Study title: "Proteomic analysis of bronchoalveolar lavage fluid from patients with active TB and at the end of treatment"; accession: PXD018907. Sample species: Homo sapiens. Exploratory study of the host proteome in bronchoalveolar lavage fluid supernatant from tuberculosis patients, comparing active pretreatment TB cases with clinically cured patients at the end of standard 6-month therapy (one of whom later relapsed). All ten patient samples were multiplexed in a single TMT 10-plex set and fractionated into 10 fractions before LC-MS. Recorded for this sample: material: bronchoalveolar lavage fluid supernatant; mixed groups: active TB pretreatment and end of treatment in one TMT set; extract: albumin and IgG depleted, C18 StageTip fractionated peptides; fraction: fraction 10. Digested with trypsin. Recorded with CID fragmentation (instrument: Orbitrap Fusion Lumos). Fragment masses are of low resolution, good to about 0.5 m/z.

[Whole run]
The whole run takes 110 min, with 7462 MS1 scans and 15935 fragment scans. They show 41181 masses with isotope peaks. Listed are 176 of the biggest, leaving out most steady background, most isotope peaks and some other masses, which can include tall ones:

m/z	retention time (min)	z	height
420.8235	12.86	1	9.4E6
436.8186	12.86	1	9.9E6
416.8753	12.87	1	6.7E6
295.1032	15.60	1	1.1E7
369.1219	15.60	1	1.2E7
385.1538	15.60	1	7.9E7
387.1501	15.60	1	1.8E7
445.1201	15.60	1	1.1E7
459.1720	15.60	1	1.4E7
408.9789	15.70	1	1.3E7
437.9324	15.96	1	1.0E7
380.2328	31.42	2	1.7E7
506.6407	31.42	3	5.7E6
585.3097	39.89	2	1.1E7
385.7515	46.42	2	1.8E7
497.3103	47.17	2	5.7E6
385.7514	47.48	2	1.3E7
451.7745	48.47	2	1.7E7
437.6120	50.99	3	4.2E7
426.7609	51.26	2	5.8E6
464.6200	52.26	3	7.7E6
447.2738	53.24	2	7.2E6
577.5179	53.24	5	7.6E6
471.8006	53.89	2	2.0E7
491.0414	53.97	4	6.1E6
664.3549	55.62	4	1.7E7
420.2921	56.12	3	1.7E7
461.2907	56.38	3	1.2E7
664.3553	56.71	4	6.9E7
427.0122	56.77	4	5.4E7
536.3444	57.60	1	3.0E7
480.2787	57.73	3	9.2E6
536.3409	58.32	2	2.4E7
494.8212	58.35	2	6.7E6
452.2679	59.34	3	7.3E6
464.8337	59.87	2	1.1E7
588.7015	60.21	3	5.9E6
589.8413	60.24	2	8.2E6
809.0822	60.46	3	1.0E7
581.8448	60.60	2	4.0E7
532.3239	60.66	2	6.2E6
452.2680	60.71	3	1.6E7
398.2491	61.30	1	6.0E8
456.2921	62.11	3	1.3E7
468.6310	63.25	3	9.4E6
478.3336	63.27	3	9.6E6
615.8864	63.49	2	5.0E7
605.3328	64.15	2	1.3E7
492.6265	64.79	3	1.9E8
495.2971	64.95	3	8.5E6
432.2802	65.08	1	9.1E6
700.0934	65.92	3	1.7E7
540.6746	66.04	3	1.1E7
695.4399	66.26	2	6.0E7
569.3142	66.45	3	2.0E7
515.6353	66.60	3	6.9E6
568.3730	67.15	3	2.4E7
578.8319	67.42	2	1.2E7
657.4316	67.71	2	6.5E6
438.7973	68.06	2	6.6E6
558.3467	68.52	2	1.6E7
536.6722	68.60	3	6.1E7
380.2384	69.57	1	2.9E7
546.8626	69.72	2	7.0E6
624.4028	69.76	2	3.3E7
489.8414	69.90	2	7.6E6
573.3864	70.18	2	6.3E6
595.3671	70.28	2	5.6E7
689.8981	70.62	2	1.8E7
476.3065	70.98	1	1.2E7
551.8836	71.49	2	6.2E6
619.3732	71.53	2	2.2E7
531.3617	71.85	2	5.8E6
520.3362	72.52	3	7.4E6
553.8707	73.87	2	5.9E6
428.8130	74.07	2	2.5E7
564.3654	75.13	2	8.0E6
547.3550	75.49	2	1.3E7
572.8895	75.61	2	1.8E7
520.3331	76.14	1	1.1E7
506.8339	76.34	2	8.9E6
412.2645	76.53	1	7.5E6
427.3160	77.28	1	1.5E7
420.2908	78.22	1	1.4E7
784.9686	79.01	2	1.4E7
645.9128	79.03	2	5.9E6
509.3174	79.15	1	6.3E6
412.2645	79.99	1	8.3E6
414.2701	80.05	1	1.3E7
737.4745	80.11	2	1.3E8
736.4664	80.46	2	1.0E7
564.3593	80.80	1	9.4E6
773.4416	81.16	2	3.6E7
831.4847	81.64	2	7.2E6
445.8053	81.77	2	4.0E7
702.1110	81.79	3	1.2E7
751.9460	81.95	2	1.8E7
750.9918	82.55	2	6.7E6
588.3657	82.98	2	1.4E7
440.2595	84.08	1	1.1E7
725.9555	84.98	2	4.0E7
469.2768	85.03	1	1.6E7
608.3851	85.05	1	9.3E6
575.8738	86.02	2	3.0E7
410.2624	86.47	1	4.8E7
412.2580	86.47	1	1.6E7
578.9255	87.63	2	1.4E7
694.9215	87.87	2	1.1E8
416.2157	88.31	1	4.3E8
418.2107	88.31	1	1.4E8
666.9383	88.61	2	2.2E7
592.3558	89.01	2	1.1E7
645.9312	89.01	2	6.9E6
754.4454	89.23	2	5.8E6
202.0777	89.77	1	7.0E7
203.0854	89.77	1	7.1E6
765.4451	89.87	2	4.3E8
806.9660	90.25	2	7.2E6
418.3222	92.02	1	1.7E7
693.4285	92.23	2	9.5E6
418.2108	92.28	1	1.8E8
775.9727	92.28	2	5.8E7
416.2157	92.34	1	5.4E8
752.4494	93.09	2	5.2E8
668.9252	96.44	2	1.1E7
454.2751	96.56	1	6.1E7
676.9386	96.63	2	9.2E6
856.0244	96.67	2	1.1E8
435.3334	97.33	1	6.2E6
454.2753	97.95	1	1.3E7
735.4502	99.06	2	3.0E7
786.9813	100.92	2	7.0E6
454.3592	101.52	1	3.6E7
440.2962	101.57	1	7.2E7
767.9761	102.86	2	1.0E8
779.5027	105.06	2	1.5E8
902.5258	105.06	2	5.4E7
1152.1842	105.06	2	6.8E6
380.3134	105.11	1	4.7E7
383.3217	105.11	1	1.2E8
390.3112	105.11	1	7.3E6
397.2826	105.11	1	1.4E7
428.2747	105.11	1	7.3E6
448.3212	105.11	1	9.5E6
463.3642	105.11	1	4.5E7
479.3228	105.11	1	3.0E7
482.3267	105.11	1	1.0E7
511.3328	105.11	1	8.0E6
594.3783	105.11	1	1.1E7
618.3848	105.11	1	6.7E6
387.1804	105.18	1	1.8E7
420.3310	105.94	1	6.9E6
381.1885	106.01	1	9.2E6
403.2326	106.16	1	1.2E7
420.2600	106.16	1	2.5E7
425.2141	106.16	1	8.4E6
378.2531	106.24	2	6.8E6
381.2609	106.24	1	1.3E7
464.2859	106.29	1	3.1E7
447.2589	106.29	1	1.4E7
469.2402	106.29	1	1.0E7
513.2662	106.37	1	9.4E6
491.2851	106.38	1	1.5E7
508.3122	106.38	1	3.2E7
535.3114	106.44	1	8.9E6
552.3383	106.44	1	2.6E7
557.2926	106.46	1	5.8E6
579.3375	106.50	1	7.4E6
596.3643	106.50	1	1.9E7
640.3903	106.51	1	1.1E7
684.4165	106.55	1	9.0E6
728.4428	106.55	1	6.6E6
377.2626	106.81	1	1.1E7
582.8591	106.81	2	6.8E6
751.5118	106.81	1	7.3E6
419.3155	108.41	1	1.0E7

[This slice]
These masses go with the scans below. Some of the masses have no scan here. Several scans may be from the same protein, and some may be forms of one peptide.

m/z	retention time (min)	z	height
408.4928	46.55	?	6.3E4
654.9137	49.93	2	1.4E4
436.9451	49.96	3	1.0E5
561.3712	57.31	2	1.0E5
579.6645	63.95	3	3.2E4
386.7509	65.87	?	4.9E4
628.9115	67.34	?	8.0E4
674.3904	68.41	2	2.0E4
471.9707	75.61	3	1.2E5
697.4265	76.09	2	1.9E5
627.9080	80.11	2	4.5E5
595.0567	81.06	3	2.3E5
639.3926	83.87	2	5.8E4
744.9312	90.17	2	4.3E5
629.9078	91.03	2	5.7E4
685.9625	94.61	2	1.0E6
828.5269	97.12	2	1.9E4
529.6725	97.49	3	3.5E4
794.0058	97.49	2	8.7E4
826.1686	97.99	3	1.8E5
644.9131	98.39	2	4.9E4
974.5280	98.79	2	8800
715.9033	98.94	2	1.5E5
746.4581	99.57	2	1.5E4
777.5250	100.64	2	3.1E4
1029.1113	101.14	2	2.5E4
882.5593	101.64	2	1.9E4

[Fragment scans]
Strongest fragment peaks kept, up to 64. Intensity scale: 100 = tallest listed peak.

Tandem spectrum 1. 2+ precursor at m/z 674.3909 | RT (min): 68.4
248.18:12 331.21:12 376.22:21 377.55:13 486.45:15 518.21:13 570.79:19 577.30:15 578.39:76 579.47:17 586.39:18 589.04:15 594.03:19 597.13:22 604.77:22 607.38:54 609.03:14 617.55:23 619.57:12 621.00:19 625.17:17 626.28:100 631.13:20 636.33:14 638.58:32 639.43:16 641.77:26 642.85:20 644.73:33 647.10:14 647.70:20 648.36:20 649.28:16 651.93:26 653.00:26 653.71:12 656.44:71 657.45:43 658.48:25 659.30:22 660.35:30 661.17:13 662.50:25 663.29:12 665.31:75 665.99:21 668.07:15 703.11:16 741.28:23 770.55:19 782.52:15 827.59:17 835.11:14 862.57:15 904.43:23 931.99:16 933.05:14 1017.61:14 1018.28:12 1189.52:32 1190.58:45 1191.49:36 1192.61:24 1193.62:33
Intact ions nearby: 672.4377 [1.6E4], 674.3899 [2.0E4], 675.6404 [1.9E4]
Proposed peptide: [TMT6plex]-TLYYAMK[TMT6plex] - 95%
From: Annexin A5 (ANXA5, P08758)
Peaks accounted for: {"331.21": "b(1)", "376.22": "y(1)", "578.39": "y(3)", "607.38": "b(3)", "665.31": "parent-H2O 2+", "741.28": "y(4)", "770.55": "b(4)", "904.43": "y(5)", "1017.61": "y(6)"}

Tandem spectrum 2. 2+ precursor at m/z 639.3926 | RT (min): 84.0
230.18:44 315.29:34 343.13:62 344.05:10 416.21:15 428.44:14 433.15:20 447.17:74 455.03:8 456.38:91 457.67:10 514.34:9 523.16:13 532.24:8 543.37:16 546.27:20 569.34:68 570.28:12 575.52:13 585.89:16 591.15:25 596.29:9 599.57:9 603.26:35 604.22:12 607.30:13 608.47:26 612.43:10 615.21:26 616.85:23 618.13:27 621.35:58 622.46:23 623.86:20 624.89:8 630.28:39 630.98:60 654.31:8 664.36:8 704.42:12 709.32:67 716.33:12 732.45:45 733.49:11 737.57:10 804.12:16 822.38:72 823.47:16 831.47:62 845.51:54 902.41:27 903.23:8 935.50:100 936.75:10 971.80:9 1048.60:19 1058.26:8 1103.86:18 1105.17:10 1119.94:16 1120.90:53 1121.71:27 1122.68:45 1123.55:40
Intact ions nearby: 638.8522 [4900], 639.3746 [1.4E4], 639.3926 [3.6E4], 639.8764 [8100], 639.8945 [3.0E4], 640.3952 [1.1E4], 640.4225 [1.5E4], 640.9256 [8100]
Proposed peptide: [TMT6plex]-LLIYLGSNR - 99%
From: Immunoglobulin kappa variable 2D-28 (IGKV2D-28, P01615)
Peaks accounted for: {"315.29": "a(1)", "343.13": "b(1)", "433.15": "y(4)", "456.38": "b(2)", "546.27": "y(5)", "569.34": "b(3)", "570.28": "b(3) 13C", "630.28": "parent-H2O 2+", "704.42": "a(4)", "709.32": "y(6)", "732.45": "b(4)", "733.49": "b(4) 13C", "822.38": "y(7)", "823.47": "y(7) 13C", "845.51": "b(5)", "902.41": "b(6)", "903.23": "b(6) 13C", "935.50": "y(8)"}

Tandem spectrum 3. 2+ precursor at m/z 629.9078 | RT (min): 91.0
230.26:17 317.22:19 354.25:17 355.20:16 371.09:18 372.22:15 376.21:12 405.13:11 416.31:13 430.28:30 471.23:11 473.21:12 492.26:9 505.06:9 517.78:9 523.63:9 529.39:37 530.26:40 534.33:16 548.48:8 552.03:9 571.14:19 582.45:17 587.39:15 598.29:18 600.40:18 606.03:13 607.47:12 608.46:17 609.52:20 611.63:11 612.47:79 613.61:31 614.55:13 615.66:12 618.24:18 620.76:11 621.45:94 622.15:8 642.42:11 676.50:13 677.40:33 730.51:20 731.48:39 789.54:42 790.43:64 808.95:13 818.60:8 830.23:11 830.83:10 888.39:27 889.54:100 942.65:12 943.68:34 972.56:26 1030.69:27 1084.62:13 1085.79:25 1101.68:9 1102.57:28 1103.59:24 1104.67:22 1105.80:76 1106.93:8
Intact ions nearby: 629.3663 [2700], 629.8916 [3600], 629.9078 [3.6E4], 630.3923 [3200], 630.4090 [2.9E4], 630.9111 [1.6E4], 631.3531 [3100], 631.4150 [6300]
Proposed peptide: [TMT6plex]-SLVFLVPVR - 99%
From: Integrin alpha-M (ITGAM, P11215)
Peaks accounted for: {"317.22": "b(1)", "354.25": "y(3)-NH3", "430.28": "b(2)", "529.39": "b(3)", "676.50": "b(4)", "730.51": "y(6)", "789.54": "b(5)", "942.65": "y(8)", "1084.62": "b(8)"}

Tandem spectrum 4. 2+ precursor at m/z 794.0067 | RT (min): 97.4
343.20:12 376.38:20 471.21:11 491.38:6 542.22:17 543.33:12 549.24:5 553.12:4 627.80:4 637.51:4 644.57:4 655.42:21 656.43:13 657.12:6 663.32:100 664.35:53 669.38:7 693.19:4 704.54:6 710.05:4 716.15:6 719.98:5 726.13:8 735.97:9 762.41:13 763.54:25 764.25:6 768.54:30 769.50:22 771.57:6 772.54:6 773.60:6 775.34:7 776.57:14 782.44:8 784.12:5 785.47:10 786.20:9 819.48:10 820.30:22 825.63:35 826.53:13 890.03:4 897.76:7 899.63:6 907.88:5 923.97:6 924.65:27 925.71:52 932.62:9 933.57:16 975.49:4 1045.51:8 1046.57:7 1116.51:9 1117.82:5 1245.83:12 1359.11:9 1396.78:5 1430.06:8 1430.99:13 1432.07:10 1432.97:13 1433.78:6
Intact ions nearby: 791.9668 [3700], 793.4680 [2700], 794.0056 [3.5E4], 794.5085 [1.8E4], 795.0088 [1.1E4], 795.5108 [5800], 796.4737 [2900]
Proposed peptide: [TMT6plex]-IQALLGC[Carbamidomethyl]LLK[TMT6plex] - 95%
From: Fat storage-inducing transmembrane protein 1 (FITM1, A5D6W6)
Peaks accounted for: {"343.20": "b(1)", "376.38": "y(1)", "471.21": "b(2)", "542.22": "b(3)", "637.51": "b(4)-H2O", "655.42": "b(4)", "762.41": "y(4)", "768.54": "b(5)", "819.48": "y(5)", "825.63": "b(6)", "826.53": "b(6) 13C", "932.62": "y(6)", "1045.51": "y(7)", "1116.51": "y(8)"}

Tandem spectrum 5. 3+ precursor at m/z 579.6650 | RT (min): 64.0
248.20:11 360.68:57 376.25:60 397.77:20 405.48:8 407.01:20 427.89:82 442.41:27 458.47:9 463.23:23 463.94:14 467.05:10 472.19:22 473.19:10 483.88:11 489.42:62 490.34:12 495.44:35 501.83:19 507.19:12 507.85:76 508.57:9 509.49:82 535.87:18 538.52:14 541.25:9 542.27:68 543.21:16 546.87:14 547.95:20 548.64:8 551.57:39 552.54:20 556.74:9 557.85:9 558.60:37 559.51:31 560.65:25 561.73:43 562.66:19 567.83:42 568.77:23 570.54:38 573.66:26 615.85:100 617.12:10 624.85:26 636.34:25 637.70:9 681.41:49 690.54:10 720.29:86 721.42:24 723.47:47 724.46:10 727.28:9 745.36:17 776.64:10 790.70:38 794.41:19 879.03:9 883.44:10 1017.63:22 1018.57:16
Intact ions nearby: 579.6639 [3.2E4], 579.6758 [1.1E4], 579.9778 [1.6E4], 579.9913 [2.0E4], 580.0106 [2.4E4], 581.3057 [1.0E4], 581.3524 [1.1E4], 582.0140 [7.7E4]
Proposed peptide: [TMT6plex]-ASHVSTMASFLK[TMT6plex] - 99%
From: Drebrin-like protein (DBNL, Q9UJU6)
Peaks accounted for: {"376.25": "y(1)", "397.77": "y(5) 2+ or b(6)-H2O 2+", "407.01": "b(6) 2+", "463.23": "y(6) 2+ or b(7)-H2O 2+", "472.19": "b(7) 2+ or y(2)-NH3", "489.42": "y(2)", "490.34": "y(2) 13C", "507.85": "b(8) 2+", "551.57": "b(9) 2+", "624.85": "b(10) 2+", "636.34": "y(3)", "681.41": "b(11) 2+", "723.47": "y(4)", "724.46": "y(4) 13C", "794.41": "y(5)"}

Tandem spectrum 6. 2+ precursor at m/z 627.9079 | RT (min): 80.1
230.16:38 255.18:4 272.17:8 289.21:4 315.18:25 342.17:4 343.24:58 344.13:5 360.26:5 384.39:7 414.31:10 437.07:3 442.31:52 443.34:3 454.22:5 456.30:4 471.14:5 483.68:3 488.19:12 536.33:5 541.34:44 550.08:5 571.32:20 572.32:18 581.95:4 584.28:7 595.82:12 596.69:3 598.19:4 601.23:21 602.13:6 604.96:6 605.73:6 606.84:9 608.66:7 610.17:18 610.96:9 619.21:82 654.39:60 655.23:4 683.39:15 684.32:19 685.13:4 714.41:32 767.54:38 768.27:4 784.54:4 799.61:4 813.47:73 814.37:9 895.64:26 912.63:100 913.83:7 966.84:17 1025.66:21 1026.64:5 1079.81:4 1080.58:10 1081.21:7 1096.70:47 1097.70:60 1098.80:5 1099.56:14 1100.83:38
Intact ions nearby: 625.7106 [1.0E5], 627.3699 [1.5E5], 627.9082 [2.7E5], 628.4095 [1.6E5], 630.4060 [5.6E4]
Proposed peptide: [TMT6plex]-LVVLLQANR - 99%
From: Annexin A5 (ANXA5, P08758)
Peaks accounted for: {"272.17": "y(2)-NH3", "289.21": "y(2)", "315.18": "a(1)", "342.17": "y(3)-H2O", "343.24": "b(1)", "360.26": "y(3)", "414.31": "a(2)", "442.31": "b(2)", "443.34": "b(2) 13C", "471.14": "y(4)-NH3", "488.19": "y(4)", "541.34": "b(3)", "584.28": "y(5)-NH3", "601.23": "y(5)", "602.13": "y(5) 13C", "619.21": "parent-H2O 2+", "654.39": "b(4)", "655.23": "b(4) 13C", "714.41": "y(6)", "767.54": "b(5)", "813.47": "y(7)", "814.37": "y(7) 13C", "895.64": "b(6)", "912.63": "y(8)", "1080.58": "b(8)"}

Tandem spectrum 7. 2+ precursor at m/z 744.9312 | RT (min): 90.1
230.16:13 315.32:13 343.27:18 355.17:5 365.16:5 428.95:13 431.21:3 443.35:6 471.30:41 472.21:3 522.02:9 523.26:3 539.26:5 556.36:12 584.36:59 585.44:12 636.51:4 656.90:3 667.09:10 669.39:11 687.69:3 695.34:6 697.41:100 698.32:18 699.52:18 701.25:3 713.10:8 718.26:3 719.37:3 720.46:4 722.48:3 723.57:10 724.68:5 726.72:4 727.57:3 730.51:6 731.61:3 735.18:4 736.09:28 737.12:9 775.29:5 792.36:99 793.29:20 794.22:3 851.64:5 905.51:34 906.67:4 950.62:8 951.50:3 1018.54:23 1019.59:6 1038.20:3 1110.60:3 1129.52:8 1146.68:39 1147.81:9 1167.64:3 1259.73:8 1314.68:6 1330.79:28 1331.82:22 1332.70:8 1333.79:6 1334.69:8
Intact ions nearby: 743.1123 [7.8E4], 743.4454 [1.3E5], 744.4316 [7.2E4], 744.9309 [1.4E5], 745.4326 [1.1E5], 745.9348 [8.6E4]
Proposed peptide: [TMT6plex]-LQLIPGVC[Carbamidomethyl]GFR - 99%
From: Kynureninase (KYNU, Q16719)
Peaks accounted for: {"315.32": "a(1)", "343.27": "b(1)", "443.35": "a(2)", "471.30": "b(2)", "472.21": "b(2) 13C", "539.26": "y(4)", "556.36": "a(3)", "584.36": "b(3)", "585.44": "b(3) 13C", "669.39": "a(4)", "695.34": "y(6)", "697.41": "b(4)", "698.32": "b(4) 13C", "736.09": "parent-H2O 2+", "775.29": "y(7)-NH3", "792.36": "y(7)", "793.29": "y(7) 13C", "851.64": "b(6)", "905.51": "y(8)", "906.67": "y(8) 13C", "950.62": "b(7)", "951.50": "b(7) 13C", "1018.54": "y(9)", "1019.59": "y(9) 13C", "1110.60": "b(8)", "1129.52": "y(10)-NH3", "1146.68": "y(10)", "1147.81": "y(10) 13C", "1167.64": "b(9)", "1314.68": "b(10)"}

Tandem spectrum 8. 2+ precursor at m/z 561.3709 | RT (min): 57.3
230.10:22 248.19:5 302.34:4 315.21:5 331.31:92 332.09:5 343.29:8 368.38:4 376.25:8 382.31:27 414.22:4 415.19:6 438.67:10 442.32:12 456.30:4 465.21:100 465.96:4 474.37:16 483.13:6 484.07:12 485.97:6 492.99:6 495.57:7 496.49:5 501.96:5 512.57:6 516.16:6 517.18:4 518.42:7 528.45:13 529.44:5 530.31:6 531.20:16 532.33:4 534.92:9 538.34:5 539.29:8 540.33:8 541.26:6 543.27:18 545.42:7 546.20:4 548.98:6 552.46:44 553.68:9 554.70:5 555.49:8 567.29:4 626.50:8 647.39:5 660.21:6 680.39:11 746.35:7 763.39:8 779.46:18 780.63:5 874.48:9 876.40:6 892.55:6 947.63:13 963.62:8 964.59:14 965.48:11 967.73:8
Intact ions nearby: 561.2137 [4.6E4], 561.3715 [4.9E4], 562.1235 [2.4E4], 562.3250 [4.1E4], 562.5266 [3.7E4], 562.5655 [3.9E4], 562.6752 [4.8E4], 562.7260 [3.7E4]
Proposed peptide: [TMT6plex]-LVLAHLAR - 99%
From: Hexokinase-3 (HK3, P52790)
Peaks accounted for: {"315.21": "a(1)", "343.29": "b(1)", "382.31": "b(5) 2+", "414.22": "a(2)", "442.32": "b(2)", "474.37": "b(7) 2+", "552.46": "parent-H2O 2+", "555.49": "b(3)", "567.29": "y(5)", "626.50": "b(4)", "680.39": "y(6)", "763.39": "b(5)", "779.46": "y(7)", "780.63": "y(7) 13C", "947.63": "b(7)"}

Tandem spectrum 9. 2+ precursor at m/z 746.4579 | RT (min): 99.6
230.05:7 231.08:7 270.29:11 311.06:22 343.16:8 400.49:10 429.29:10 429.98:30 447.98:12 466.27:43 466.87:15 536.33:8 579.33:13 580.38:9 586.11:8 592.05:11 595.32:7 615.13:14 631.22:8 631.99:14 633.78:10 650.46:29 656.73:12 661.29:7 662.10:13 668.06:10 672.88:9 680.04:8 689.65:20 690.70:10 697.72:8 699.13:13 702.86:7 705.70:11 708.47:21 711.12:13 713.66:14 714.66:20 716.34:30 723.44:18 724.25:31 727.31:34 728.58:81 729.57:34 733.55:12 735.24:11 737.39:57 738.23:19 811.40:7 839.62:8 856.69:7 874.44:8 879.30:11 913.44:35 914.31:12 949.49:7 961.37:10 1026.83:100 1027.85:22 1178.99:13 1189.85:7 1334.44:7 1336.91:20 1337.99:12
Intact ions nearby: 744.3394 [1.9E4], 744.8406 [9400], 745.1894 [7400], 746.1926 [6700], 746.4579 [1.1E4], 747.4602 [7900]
Proposed peptide: [TMT6plex]-LLLSSLGIPVNH - 98%
From: Secretoglobin family 3A member 1 (SCGB3A1, Q96QR1)
Peaks accounted for: {"270.29": "y(2)", "343.16": "b(1)", "466.27": "y(4)", "579.33": "y(5)", "737.39": "parent-H2O 2+", "839.62": "b(6)-NH3", "856.69": "b(6)", "1026.83": "b(8)", "1027.85": "b(8) 13C", "1336.91": "b(11)", "1337.99": "b(11) 13C"}

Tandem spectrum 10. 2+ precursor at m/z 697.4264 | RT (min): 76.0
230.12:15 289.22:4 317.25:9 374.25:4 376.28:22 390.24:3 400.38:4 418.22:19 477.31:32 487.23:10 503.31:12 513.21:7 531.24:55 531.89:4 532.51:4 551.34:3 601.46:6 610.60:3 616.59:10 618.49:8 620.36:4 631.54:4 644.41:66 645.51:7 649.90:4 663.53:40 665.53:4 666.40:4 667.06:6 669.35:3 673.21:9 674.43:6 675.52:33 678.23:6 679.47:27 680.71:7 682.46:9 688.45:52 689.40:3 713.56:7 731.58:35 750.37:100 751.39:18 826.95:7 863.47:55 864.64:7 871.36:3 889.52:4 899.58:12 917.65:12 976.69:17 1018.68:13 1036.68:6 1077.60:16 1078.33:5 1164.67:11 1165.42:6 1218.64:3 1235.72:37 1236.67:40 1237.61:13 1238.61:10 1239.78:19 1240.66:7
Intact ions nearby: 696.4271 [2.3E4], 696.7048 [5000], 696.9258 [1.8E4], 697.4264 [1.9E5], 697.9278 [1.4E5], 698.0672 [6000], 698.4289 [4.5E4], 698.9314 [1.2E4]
Proposed peptide: [TMT6plex]-STLISWTK[TMT6plex] - 99%
From: Hexokinase-3 (HK3, P52790)
Peaks accounted for: {"289.22": "a(1)", "317.25": "b(1)", "376.28": "y(1)", "390.24": "a(2)", "400.38": "b(2)-H2O", "418.22": "b(2)", "477.31": "y(2)", "503.31": "a(3)", "513.21": "b(3)-H2O", "531.24": "b(3)", "644.41": "b(4)", "663.53": "y(3)", "688.45": "parent-H2O 2+", "713.56": "b(5)-H2O", "731.58": "b(5)", "750.37": "y(4)", "751.39": "y(4) 13C", "863.47": "y(5)", "864.64": "y(5) 13C", "889.52": "a(6)", "899.58": "b(6)-H2O", "917.65": "b(6)", "976.69": "y(6)", "1018.68": "b(7)", "1077.60": "y(7)"}

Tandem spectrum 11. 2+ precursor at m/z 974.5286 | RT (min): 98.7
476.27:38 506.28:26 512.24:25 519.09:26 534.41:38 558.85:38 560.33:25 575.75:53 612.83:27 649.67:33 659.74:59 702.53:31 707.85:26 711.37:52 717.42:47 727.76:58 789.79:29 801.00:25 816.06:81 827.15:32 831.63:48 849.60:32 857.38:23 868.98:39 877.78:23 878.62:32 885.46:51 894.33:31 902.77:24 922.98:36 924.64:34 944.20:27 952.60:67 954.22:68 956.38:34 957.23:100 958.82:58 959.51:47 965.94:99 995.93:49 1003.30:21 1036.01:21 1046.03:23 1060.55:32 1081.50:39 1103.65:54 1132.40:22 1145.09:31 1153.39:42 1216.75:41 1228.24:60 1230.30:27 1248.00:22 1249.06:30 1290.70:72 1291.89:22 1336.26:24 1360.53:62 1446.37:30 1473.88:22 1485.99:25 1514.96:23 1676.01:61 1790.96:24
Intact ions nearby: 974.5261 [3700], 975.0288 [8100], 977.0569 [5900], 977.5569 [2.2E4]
Proposed peptide: [TMT6plex]-FVLINWTGEGVNDVR - 90%
From: Drebrin-like protein (DBNL, Q9UJU6)
Peaks accounted for: {"476.27": "b(2)", "702.53": "b(4)", "965.94": "parent-H2O 2+", "1103.65": "b(7)", "1132.40": "y(10)"}

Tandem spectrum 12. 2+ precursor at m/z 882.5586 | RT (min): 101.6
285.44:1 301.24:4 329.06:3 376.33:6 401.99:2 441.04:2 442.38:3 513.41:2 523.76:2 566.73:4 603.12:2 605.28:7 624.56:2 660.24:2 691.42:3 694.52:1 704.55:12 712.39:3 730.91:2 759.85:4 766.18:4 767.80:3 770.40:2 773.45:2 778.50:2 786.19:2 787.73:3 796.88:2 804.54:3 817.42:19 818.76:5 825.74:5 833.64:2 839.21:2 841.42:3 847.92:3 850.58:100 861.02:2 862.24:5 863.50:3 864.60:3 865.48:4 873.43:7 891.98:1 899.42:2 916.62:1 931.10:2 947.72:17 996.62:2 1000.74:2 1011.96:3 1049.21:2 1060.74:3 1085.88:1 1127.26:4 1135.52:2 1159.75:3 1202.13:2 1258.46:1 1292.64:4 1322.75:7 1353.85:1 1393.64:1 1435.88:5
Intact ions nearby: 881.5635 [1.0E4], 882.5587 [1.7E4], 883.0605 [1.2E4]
Proposed peptide: [TMT6plex]-VIYVLPM[Oxidation]LTIK[TMT6plex] - 99%
From: Leucine--tRNA ligase, cytoplasmic (LARS1, Q9P2J5)
Peaks accounted for: {"301.24": "a(1)", "376.33": "y(1)", "442.38": "b(2)", "704.55": "b(4)", "817.42": "b(5)", "850.58": "y(5)", "947.72": "y(6)", "1060.74": "y(7)", "1159.75": "y(8)", "1322.75": "y(9)", "1435.88": "y(10)"}

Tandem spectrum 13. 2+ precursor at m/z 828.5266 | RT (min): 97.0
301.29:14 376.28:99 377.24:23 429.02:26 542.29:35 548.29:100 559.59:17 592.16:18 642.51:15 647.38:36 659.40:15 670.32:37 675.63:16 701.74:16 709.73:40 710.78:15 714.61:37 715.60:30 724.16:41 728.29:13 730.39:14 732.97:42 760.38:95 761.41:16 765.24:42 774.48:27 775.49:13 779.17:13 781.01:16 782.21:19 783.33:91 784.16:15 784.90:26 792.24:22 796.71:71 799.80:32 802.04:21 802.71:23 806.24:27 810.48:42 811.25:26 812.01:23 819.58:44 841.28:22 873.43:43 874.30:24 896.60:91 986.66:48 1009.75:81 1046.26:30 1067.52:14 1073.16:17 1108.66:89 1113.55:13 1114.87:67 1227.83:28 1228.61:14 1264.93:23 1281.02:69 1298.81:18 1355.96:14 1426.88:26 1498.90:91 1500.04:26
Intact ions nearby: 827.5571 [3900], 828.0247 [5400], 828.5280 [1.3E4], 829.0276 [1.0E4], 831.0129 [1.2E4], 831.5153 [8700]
Proposed peptide: [TMT6plex]-AGALQLLLVGDK[TMT6plex] - 99%
From: Phospholipid transfer protein (PLTP, P55058)
Peaks accounted for: {"301.29": "b(1)", "376.28": "y(1)", "377.24": "y(1) 13C", "542.29": "b(4)", "548.29": "y(3)", "642.51": "a(5)", "647.38": "y(4)", "670.32": "b(5)", "760.38": "y(5)", "761.41": "y(5) 13C", "783.33": "b(6)", "784.16": "b(6) 13C", "819.58": "parent-H2O 2+", "873.43": "y(6)", "874.30": "y(6) 13C", "896.60": "b(7)", "986.66": "y(7)", "1009.75": "b(8)", "1108.66": "b(9)", "1114.87": "y(8)", "1227.83": "y(9)", "1298.81": "y(10)", "1355.96": "y(11)"}

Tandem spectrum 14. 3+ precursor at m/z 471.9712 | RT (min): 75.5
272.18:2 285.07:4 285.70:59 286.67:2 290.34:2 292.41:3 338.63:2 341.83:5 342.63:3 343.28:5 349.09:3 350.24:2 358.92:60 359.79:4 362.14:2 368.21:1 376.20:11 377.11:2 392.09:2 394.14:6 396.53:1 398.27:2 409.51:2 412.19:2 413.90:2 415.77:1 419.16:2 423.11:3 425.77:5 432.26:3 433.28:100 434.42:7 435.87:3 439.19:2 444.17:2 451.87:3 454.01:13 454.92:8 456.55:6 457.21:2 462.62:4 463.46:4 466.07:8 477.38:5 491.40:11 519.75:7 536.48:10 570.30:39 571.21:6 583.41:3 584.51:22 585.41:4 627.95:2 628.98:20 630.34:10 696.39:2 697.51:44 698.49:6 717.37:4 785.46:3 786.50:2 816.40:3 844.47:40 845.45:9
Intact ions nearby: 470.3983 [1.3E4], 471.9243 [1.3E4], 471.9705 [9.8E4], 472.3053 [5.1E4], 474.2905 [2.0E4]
Proposed peptide: [TMT6plex]-ILQLFHGK[TMT6plex] - 99%
From: Heparin cofactor 2 (SERPIND1, P05546)
Peaks accounted for: {"285.70": "y(3) 2+", "343.28": "b(1)", "358.92": "y(4) 2+", "376.20": "y(1)", "377.11": "y(1) 13C", "433.28": "y(2)", "434.42": "y(2) 13C", "491.40": "b(6) 2+", "536.48": "y(7) 2+", "570.30": "y(3)", "571.21": "y(3) 13C", "584.51": "b(3)", "585.41": "b(3) 13C", "697.51": "b(4)", "698.49": "b(4) 13C", "717.37": "y(4)", "844.47": "b(5)", "845.45": "b(5) 13C"}

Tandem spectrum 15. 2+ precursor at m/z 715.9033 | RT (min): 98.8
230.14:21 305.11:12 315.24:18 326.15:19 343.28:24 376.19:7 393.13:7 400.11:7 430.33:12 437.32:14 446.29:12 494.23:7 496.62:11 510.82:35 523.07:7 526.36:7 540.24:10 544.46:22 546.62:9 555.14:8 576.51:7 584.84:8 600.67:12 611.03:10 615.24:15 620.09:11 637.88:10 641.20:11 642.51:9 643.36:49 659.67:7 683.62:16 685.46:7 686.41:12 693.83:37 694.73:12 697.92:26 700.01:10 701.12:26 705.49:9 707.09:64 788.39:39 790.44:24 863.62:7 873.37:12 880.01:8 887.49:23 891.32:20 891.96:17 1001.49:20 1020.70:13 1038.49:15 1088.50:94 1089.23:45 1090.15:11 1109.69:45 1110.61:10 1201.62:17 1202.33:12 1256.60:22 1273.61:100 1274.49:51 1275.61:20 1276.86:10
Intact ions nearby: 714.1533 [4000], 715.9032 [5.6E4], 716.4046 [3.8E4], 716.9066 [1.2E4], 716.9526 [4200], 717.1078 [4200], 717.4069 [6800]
Proposed peptide: [TMT6plex]-ISNVFTFAFR - 99%
From: Lactoperoxidase (LPO, P22079)
Peaks accounted for: {"305.11": "y(2)-NH3", "315.24": "a(1)", "343.28": "b(1)", "376.19": "y(3)-NH3", "393.13": "y(3)", "430.33": "b(2)", "526.36": "b(3)-H2O", "540.24": "y(4)", "544.46": "b(3)", "641.20": "y(5)", "643.36": "b(4)", "707.09": "parent-H2O 2+", "788.39": "y(6)", "790.44": "b(5)", "863.62": "a(6)", "887.49": "y(7)", "1001.49": "y(8)", "1038.49": "b(7)", "1088.50": "y(9)", "1109.69": "b(8)", "1110.61": "b(8) 13C", "1256.60": "b(9)"}

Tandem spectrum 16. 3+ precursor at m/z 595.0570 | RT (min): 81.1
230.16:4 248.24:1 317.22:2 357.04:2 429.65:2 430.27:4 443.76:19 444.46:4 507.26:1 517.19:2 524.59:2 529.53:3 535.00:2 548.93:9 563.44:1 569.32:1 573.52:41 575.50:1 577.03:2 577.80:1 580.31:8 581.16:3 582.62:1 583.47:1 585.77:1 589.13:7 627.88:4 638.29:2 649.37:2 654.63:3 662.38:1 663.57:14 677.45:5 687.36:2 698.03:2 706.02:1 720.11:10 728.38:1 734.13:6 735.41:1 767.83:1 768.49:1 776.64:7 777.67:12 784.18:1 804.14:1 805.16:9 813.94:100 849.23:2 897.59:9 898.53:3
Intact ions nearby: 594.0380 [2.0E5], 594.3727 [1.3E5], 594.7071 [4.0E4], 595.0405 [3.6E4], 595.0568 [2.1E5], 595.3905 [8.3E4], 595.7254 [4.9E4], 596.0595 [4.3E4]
Proposed peptide: [TMT6plex]-SLVK[TMT6plex]PITQLLGR - 99%
From: Integrin alpha-M (ITGAM, P11215)
Peaks accounted for: {"430.27": "b(2)", "443.76": "b(4) 2+", "529.53": "b(3)", "548.93": "b(6) 2+", "589.13": "parent-H2O 3+", "627.88": "y(9) 2+", "654.63": "b(8)-H2O 2+", "663.57": "b(8) 2+", "677.45": "y(10) 2+", "687.36": "y(6)", "720.11": "b(9) 2+", "734.13": "y(11) 2+", "776.64": "b(10) 2+", "805.16": "b(11) 2+", "897.59": "y(8)", "898.53": "y(8) 13C"}

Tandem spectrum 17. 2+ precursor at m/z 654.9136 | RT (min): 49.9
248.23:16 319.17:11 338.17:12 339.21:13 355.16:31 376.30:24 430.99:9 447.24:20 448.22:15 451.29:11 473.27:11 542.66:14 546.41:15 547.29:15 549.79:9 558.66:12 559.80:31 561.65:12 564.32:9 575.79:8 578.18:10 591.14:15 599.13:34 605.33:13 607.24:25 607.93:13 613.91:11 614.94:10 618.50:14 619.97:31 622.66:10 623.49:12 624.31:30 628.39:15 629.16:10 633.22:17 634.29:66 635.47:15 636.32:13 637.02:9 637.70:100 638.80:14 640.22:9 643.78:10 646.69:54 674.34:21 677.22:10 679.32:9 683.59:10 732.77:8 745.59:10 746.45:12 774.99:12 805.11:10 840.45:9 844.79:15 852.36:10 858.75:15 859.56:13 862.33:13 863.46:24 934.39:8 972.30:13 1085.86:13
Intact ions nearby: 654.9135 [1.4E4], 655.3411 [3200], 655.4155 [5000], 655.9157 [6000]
Proposed peptide: SHLIIAQVAK[TMT6plex] - 99%
From: Biotinidase (BTD, P43251)
Peaks accounted for: {"338.17": "b(3)", "376.30": "y(1)", "447.24": "y(2)", "451.29": "b(4)", "546.41": "y(3)", "564.32": "b(5)", "674.34": "y(4)", "745.59": "y(5)", "746.45": "b(7)-NH3", "858.75": "y(6)"}

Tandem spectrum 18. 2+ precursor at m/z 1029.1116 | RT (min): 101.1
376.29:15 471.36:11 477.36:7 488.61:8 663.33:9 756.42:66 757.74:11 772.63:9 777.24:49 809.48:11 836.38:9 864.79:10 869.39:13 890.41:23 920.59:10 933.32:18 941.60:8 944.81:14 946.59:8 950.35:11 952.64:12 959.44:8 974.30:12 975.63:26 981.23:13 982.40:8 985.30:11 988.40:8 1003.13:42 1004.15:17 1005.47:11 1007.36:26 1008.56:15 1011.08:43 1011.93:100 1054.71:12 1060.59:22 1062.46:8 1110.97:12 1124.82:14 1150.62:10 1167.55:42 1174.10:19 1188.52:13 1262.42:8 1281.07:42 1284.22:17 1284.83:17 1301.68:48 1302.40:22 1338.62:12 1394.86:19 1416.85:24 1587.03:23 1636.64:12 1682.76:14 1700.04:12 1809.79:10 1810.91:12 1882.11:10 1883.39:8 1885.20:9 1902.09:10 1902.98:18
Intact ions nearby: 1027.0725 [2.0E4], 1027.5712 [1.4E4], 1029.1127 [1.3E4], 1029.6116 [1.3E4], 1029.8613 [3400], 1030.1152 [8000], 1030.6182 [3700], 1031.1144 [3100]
Proposed peptide: [TMT6plex]-QLGLDQGILLNWTK[TMT6plex] - 99%
From: Hexokinase-3 (HK3, P52790)
Peaks accounted for: {"376.29": "y(1)", "471.36": "b(2)", "477.36": "y(2)", "663.33": "y(3)", "756.42": "b(5)", "777.24": "y(4)", "890.41": "y(5)", "941.60": "b(7)", "1054.71": "b(8)", "1150.62": "b(9)-NH3", "1167.55": "b(9)", "1284.83": "y(9)-NH3", "1301.68": "y(9)", "1394.86": "b(11)", "1416.85": "y(10)", "1587.03": "y(12)", "1700.04": "y(13)"}

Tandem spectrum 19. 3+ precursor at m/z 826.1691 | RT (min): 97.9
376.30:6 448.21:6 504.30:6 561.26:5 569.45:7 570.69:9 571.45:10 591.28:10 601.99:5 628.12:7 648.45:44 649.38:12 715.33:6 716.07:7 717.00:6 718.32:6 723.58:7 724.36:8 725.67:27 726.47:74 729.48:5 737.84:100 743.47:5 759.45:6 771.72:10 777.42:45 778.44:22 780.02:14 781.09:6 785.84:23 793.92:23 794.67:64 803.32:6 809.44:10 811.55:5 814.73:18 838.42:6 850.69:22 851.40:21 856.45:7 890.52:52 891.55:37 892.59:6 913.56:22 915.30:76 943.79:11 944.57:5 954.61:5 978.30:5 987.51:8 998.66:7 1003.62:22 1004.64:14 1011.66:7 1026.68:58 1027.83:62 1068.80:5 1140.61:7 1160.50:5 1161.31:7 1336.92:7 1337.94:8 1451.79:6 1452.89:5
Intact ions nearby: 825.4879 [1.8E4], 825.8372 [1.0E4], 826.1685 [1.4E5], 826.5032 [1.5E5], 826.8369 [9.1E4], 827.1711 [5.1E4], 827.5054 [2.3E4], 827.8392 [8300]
Compared with scan 9, this peptide measures about 984.58 Da heavier. Shared peaks include scan 9's b(6), b(8) and b(11).
Proposed peptide: [TMT6plex]-LLLSSLGIPVNHLIEGSQK[TMT6plex] - 99%
From: Secretoglobin family 3A member 1 (SCGB3A1, Q96QR1)
Peaks accounted for: {"376.30": "y(1)", "504.30": "y(2)", "569.45": "b(3)", "591.28": "y(3)", "628.12": "y(9) 2+", "648.45": "y(4)", "649.38": "y(4) 13C", "737.84": "b(12) 2+", "743.47": "b(5)", "759.45": "y(5)-H2O", "777.42": "y(5)", "778.44": "y(5) 13C", "793.92": "b(13) 2+", "850.69": "b(14) 2+", "856.45": "b(6)", "890.52": "y(6)", "891.55": "y(6) 13C", "913.56": "b(7)", "915.30": "b(15) 2+", "943.79": "b(16) 2+", "954.61": "y(16) 2+", "998.66": "a(8)", "1003.62": "y(7)", "1004.64": "y(7) 13C", "1026.68": "b(8)", "1140.61": "y(8)", "1336.92": "b(11)"}

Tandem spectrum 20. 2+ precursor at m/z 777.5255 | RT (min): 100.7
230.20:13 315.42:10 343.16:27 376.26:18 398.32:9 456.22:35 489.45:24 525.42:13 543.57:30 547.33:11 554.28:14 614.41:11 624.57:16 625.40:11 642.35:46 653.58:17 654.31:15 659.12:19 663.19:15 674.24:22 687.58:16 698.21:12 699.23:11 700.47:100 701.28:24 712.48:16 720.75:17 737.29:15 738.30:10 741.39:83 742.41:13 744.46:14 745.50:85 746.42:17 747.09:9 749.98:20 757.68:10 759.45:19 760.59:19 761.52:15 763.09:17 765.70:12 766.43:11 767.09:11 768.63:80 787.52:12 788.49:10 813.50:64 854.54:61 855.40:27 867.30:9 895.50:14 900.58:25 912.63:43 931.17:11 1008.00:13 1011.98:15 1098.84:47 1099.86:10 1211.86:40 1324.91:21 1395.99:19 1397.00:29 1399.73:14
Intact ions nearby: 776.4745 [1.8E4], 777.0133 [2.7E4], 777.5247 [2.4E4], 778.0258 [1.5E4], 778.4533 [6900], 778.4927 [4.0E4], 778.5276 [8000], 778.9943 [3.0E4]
Proposed peptide: [TMT6plex]-LLSVVLPNIK[TMT6plex] - 99%
From: E3 ubiquitin-protein ligase UBR1 (UBR1, Q8IWV7)
Peaks accounted for: {"315.42": "a(1)", "343.16": "b(1)", "376.26": "y(1)", "456.22": "b(2)", "489.45": "y(2)", "525.42": "b(3)-H2O", "543.57": "b(3)", "614.41": "a(4)", "624.57": "b(4)-H2O", "642.35": "b(4)", "700.47": "y(4)", "701.28": "y(4) 13C", "741.39": "b(5)", "742.41": "b(5) 13C", "768.63": "parent-H2O 2+", "813.50": "y(5)", "854.54": "b(6)", "855.40": "b(6) 13C", "895.50": "y(6)-NH3", "912.63": "y(6)", "1098.84": "y(8)", "1099.86": "y(8) 13C", "1211.86": "y(9)"}

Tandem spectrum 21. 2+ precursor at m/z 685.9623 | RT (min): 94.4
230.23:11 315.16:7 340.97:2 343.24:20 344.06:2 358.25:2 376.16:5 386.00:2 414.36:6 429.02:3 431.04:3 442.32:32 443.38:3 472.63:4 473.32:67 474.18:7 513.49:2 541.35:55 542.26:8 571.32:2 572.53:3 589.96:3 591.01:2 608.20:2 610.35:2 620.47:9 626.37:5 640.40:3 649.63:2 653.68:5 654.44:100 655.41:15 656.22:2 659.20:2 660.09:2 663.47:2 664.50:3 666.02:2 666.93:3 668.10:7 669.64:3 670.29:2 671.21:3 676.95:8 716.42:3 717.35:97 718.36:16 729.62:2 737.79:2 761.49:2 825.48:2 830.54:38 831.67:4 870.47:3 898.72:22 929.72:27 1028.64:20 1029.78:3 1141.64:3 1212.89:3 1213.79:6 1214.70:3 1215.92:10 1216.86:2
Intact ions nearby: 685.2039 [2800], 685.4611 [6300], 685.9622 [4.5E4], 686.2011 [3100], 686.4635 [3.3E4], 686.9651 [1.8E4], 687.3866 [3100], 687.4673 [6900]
Proposed peptide: [TMT6plex]-LVVLPFPK[TMT6plex] - 99%
From: Fetuin-B (FETUB, Q9UGM5)
Peaks accounted for: {"315.16": "a(1)", "343.24": "b(1)", "358.25": "y(1)-H2O", "376.16": "y(1)", "414.36": "a(2)", "442.32": "b(2)", "443.38": "b(2) 13C", "473.32": "y(2)", "474.18": "y(2) 13C", "513.49": "a(3)", "541.35": "b(3)", "542.26": "b(3) 13C", "620.47": "y(3)", "654.44": "b(4)", "655.41": "b(4) 13C", "676.95": "parent-H2O 2+", "717.35": "y(4)", "718.36": "y(4) 13C", "830.54": "y(5)", "831.67": "y(5) 13C", "898.72": "b(6)", "929.72": "y(6)", "1028.64": "y(7)", "1029.78": "y(7) 13C"}

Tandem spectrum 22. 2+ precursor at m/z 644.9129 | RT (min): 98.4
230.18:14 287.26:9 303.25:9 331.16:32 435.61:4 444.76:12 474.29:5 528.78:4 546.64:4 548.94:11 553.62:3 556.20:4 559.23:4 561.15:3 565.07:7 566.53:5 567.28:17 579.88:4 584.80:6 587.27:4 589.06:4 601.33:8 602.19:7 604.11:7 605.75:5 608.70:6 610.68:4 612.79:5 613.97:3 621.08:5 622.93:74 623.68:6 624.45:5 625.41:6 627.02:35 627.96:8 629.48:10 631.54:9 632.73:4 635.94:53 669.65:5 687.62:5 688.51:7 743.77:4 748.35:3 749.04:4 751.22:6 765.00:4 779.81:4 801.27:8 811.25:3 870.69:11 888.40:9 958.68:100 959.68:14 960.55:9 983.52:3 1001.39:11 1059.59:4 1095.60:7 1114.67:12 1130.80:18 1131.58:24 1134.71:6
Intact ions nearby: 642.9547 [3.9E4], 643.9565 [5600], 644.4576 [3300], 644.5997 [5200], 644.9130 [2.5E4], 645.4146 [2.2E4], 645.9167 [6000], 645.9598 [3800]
Proposed peptide: [TMT6plex]-TPLFISLLR - 99%
From: Phosphatidylinositol-3,5-bisphosphate 3-phosphatase MTMR14 (MTMR14, Q8NCE2)
Peaks accounted for: {"303.25": "a(1)", "331.16": "b(1)", "601.33": "y(5)", "635.94": "parent-H2O 2+", "688.51": "b(4)", "748.35": "y(6)", "888.40": "b(6)", "958.68": "y(8)", "959.68": "y(8) 13C", "983.52": "b(7)-H2O", "1001.39": "b(7)", "1114.67": "b(8)"}

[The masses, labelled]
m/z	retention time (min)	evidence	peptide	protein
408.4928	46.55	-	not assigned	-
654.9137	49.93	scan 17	SHLIIAQVAK[TMT6plex]	BTD
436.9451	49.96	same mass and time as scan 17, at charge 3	SHLIIAQVAK[TMT6plex]	BTD
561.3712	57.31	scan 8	[TMT6plex]-LVLAHLAR	HK3
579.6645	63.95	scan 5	[TMT6plex]-ASHVSTMASFLK[TMT6plex]	DBNL
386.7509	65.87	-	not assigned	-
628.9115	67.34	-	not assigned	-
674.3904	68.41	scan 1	[TMT6plex]-TLYYAMK[TMT6plex]	ANXA5
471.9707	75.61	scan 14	[TMT6plex]-ILQLFHGK[TMT6plex]	SERPIND1
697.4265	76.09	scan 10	[TMT6plex]-STLISWTK[TMT6plex]	HK3
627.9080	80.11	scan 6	[TMT6plex]-LVVLLQANR	ANXA5
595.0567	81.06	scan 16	[TMT6plex]-SLVK[TMT6plex]PITQLLGR	ITGAM
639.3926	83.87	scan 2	[TMT6plex]-LLIYLGSNR	IGKV2D-28
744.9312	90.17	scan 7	[TMT6plex]-LQLIPGVC[Carbamidomethyl]GFR	KYNU
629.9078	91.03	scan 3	[TMT6plex]-SLVFLVPVR	ITGAM
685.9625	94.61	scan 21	[TMT6plex]-LVVLPFPK[TMT6plex]	FETUB
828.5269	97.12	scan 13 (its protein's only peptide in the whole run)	[TMT6plex]-AGALQLLLVGDK[TMT6plex]	PLTP (rests on one peptide)
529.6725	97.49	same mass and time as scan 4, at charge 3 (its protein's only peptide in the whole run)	[TMT6plex]-IQALLGC[Carbamidomethyl]LLK[TMT6plex]	FITM1 (rests on one peptide)
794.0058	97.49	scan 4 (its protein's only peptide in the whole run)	[TMT6plex]-IQALLGC[Carbamidomethyl]LLK[TMT6plex]	FITM1 (rests on one peptide)
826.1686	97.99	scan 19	[TMT6plex]-LLLSSLGIPVNHLIEGSQK[TMT6plex]	SCGB3A1
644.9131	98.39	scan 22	[TMT6plex]-TPLFISLLR	MTMR14
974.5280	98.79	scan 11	[TMT6plex]-FVLINWTGEGVNDVR	DBNL
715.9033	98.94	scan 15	[TMT6plex]-ISNVFTFAFR	LPO
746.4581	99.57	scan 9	[TMT6plex]-LLLSSLGIPVNH	SCGB3A1
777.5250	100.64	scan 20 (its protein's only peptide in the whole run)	[TMT6plex]-LLSVVLPNIK[TMT6plex]	UBR1 (rests on one peptide)
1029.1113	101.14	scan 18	[TMT6plex]-QLGLDQGILLNWTK[TMT6plex]	HK3
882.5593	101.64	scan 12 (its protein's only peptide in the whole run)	[TMT6plex]-VIYVLPM[Oxidation]LTIK[TMT6plex]	LARS1 (rests on one peptide)

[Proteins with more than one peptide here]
- Scans 1 and 6: 2 peptides of Annexin A5 (ANXA5, P08758). These scans cover residues 153-161 and 254-260 of its 320 residues.
- Scans 3 and 16: 2 peptides of Integrin alpha-M (ITGAM, P11215). These scans cover residues 213-224 and 968-976 of its 1152 residues.
- Scans 5 and 11: 2 peptides of Drebrin-like protein (DBNL, Q9UJU6). These scans cover residues 79-93 and 98-109 of its 430 residues.
- Scans 8, 10 and 18: 3 peptides of Hexokinase-3 (HK3, P52790). These scans cover residues 179-186, 321-328 and 614-627 of its 923 residues.
- Scans 9 and 19: 2 peptides of Secretoglobin family 3A member 1 (SCGB3A1, Q96QR1). These scans cover residues 59-77 of its 104 residues.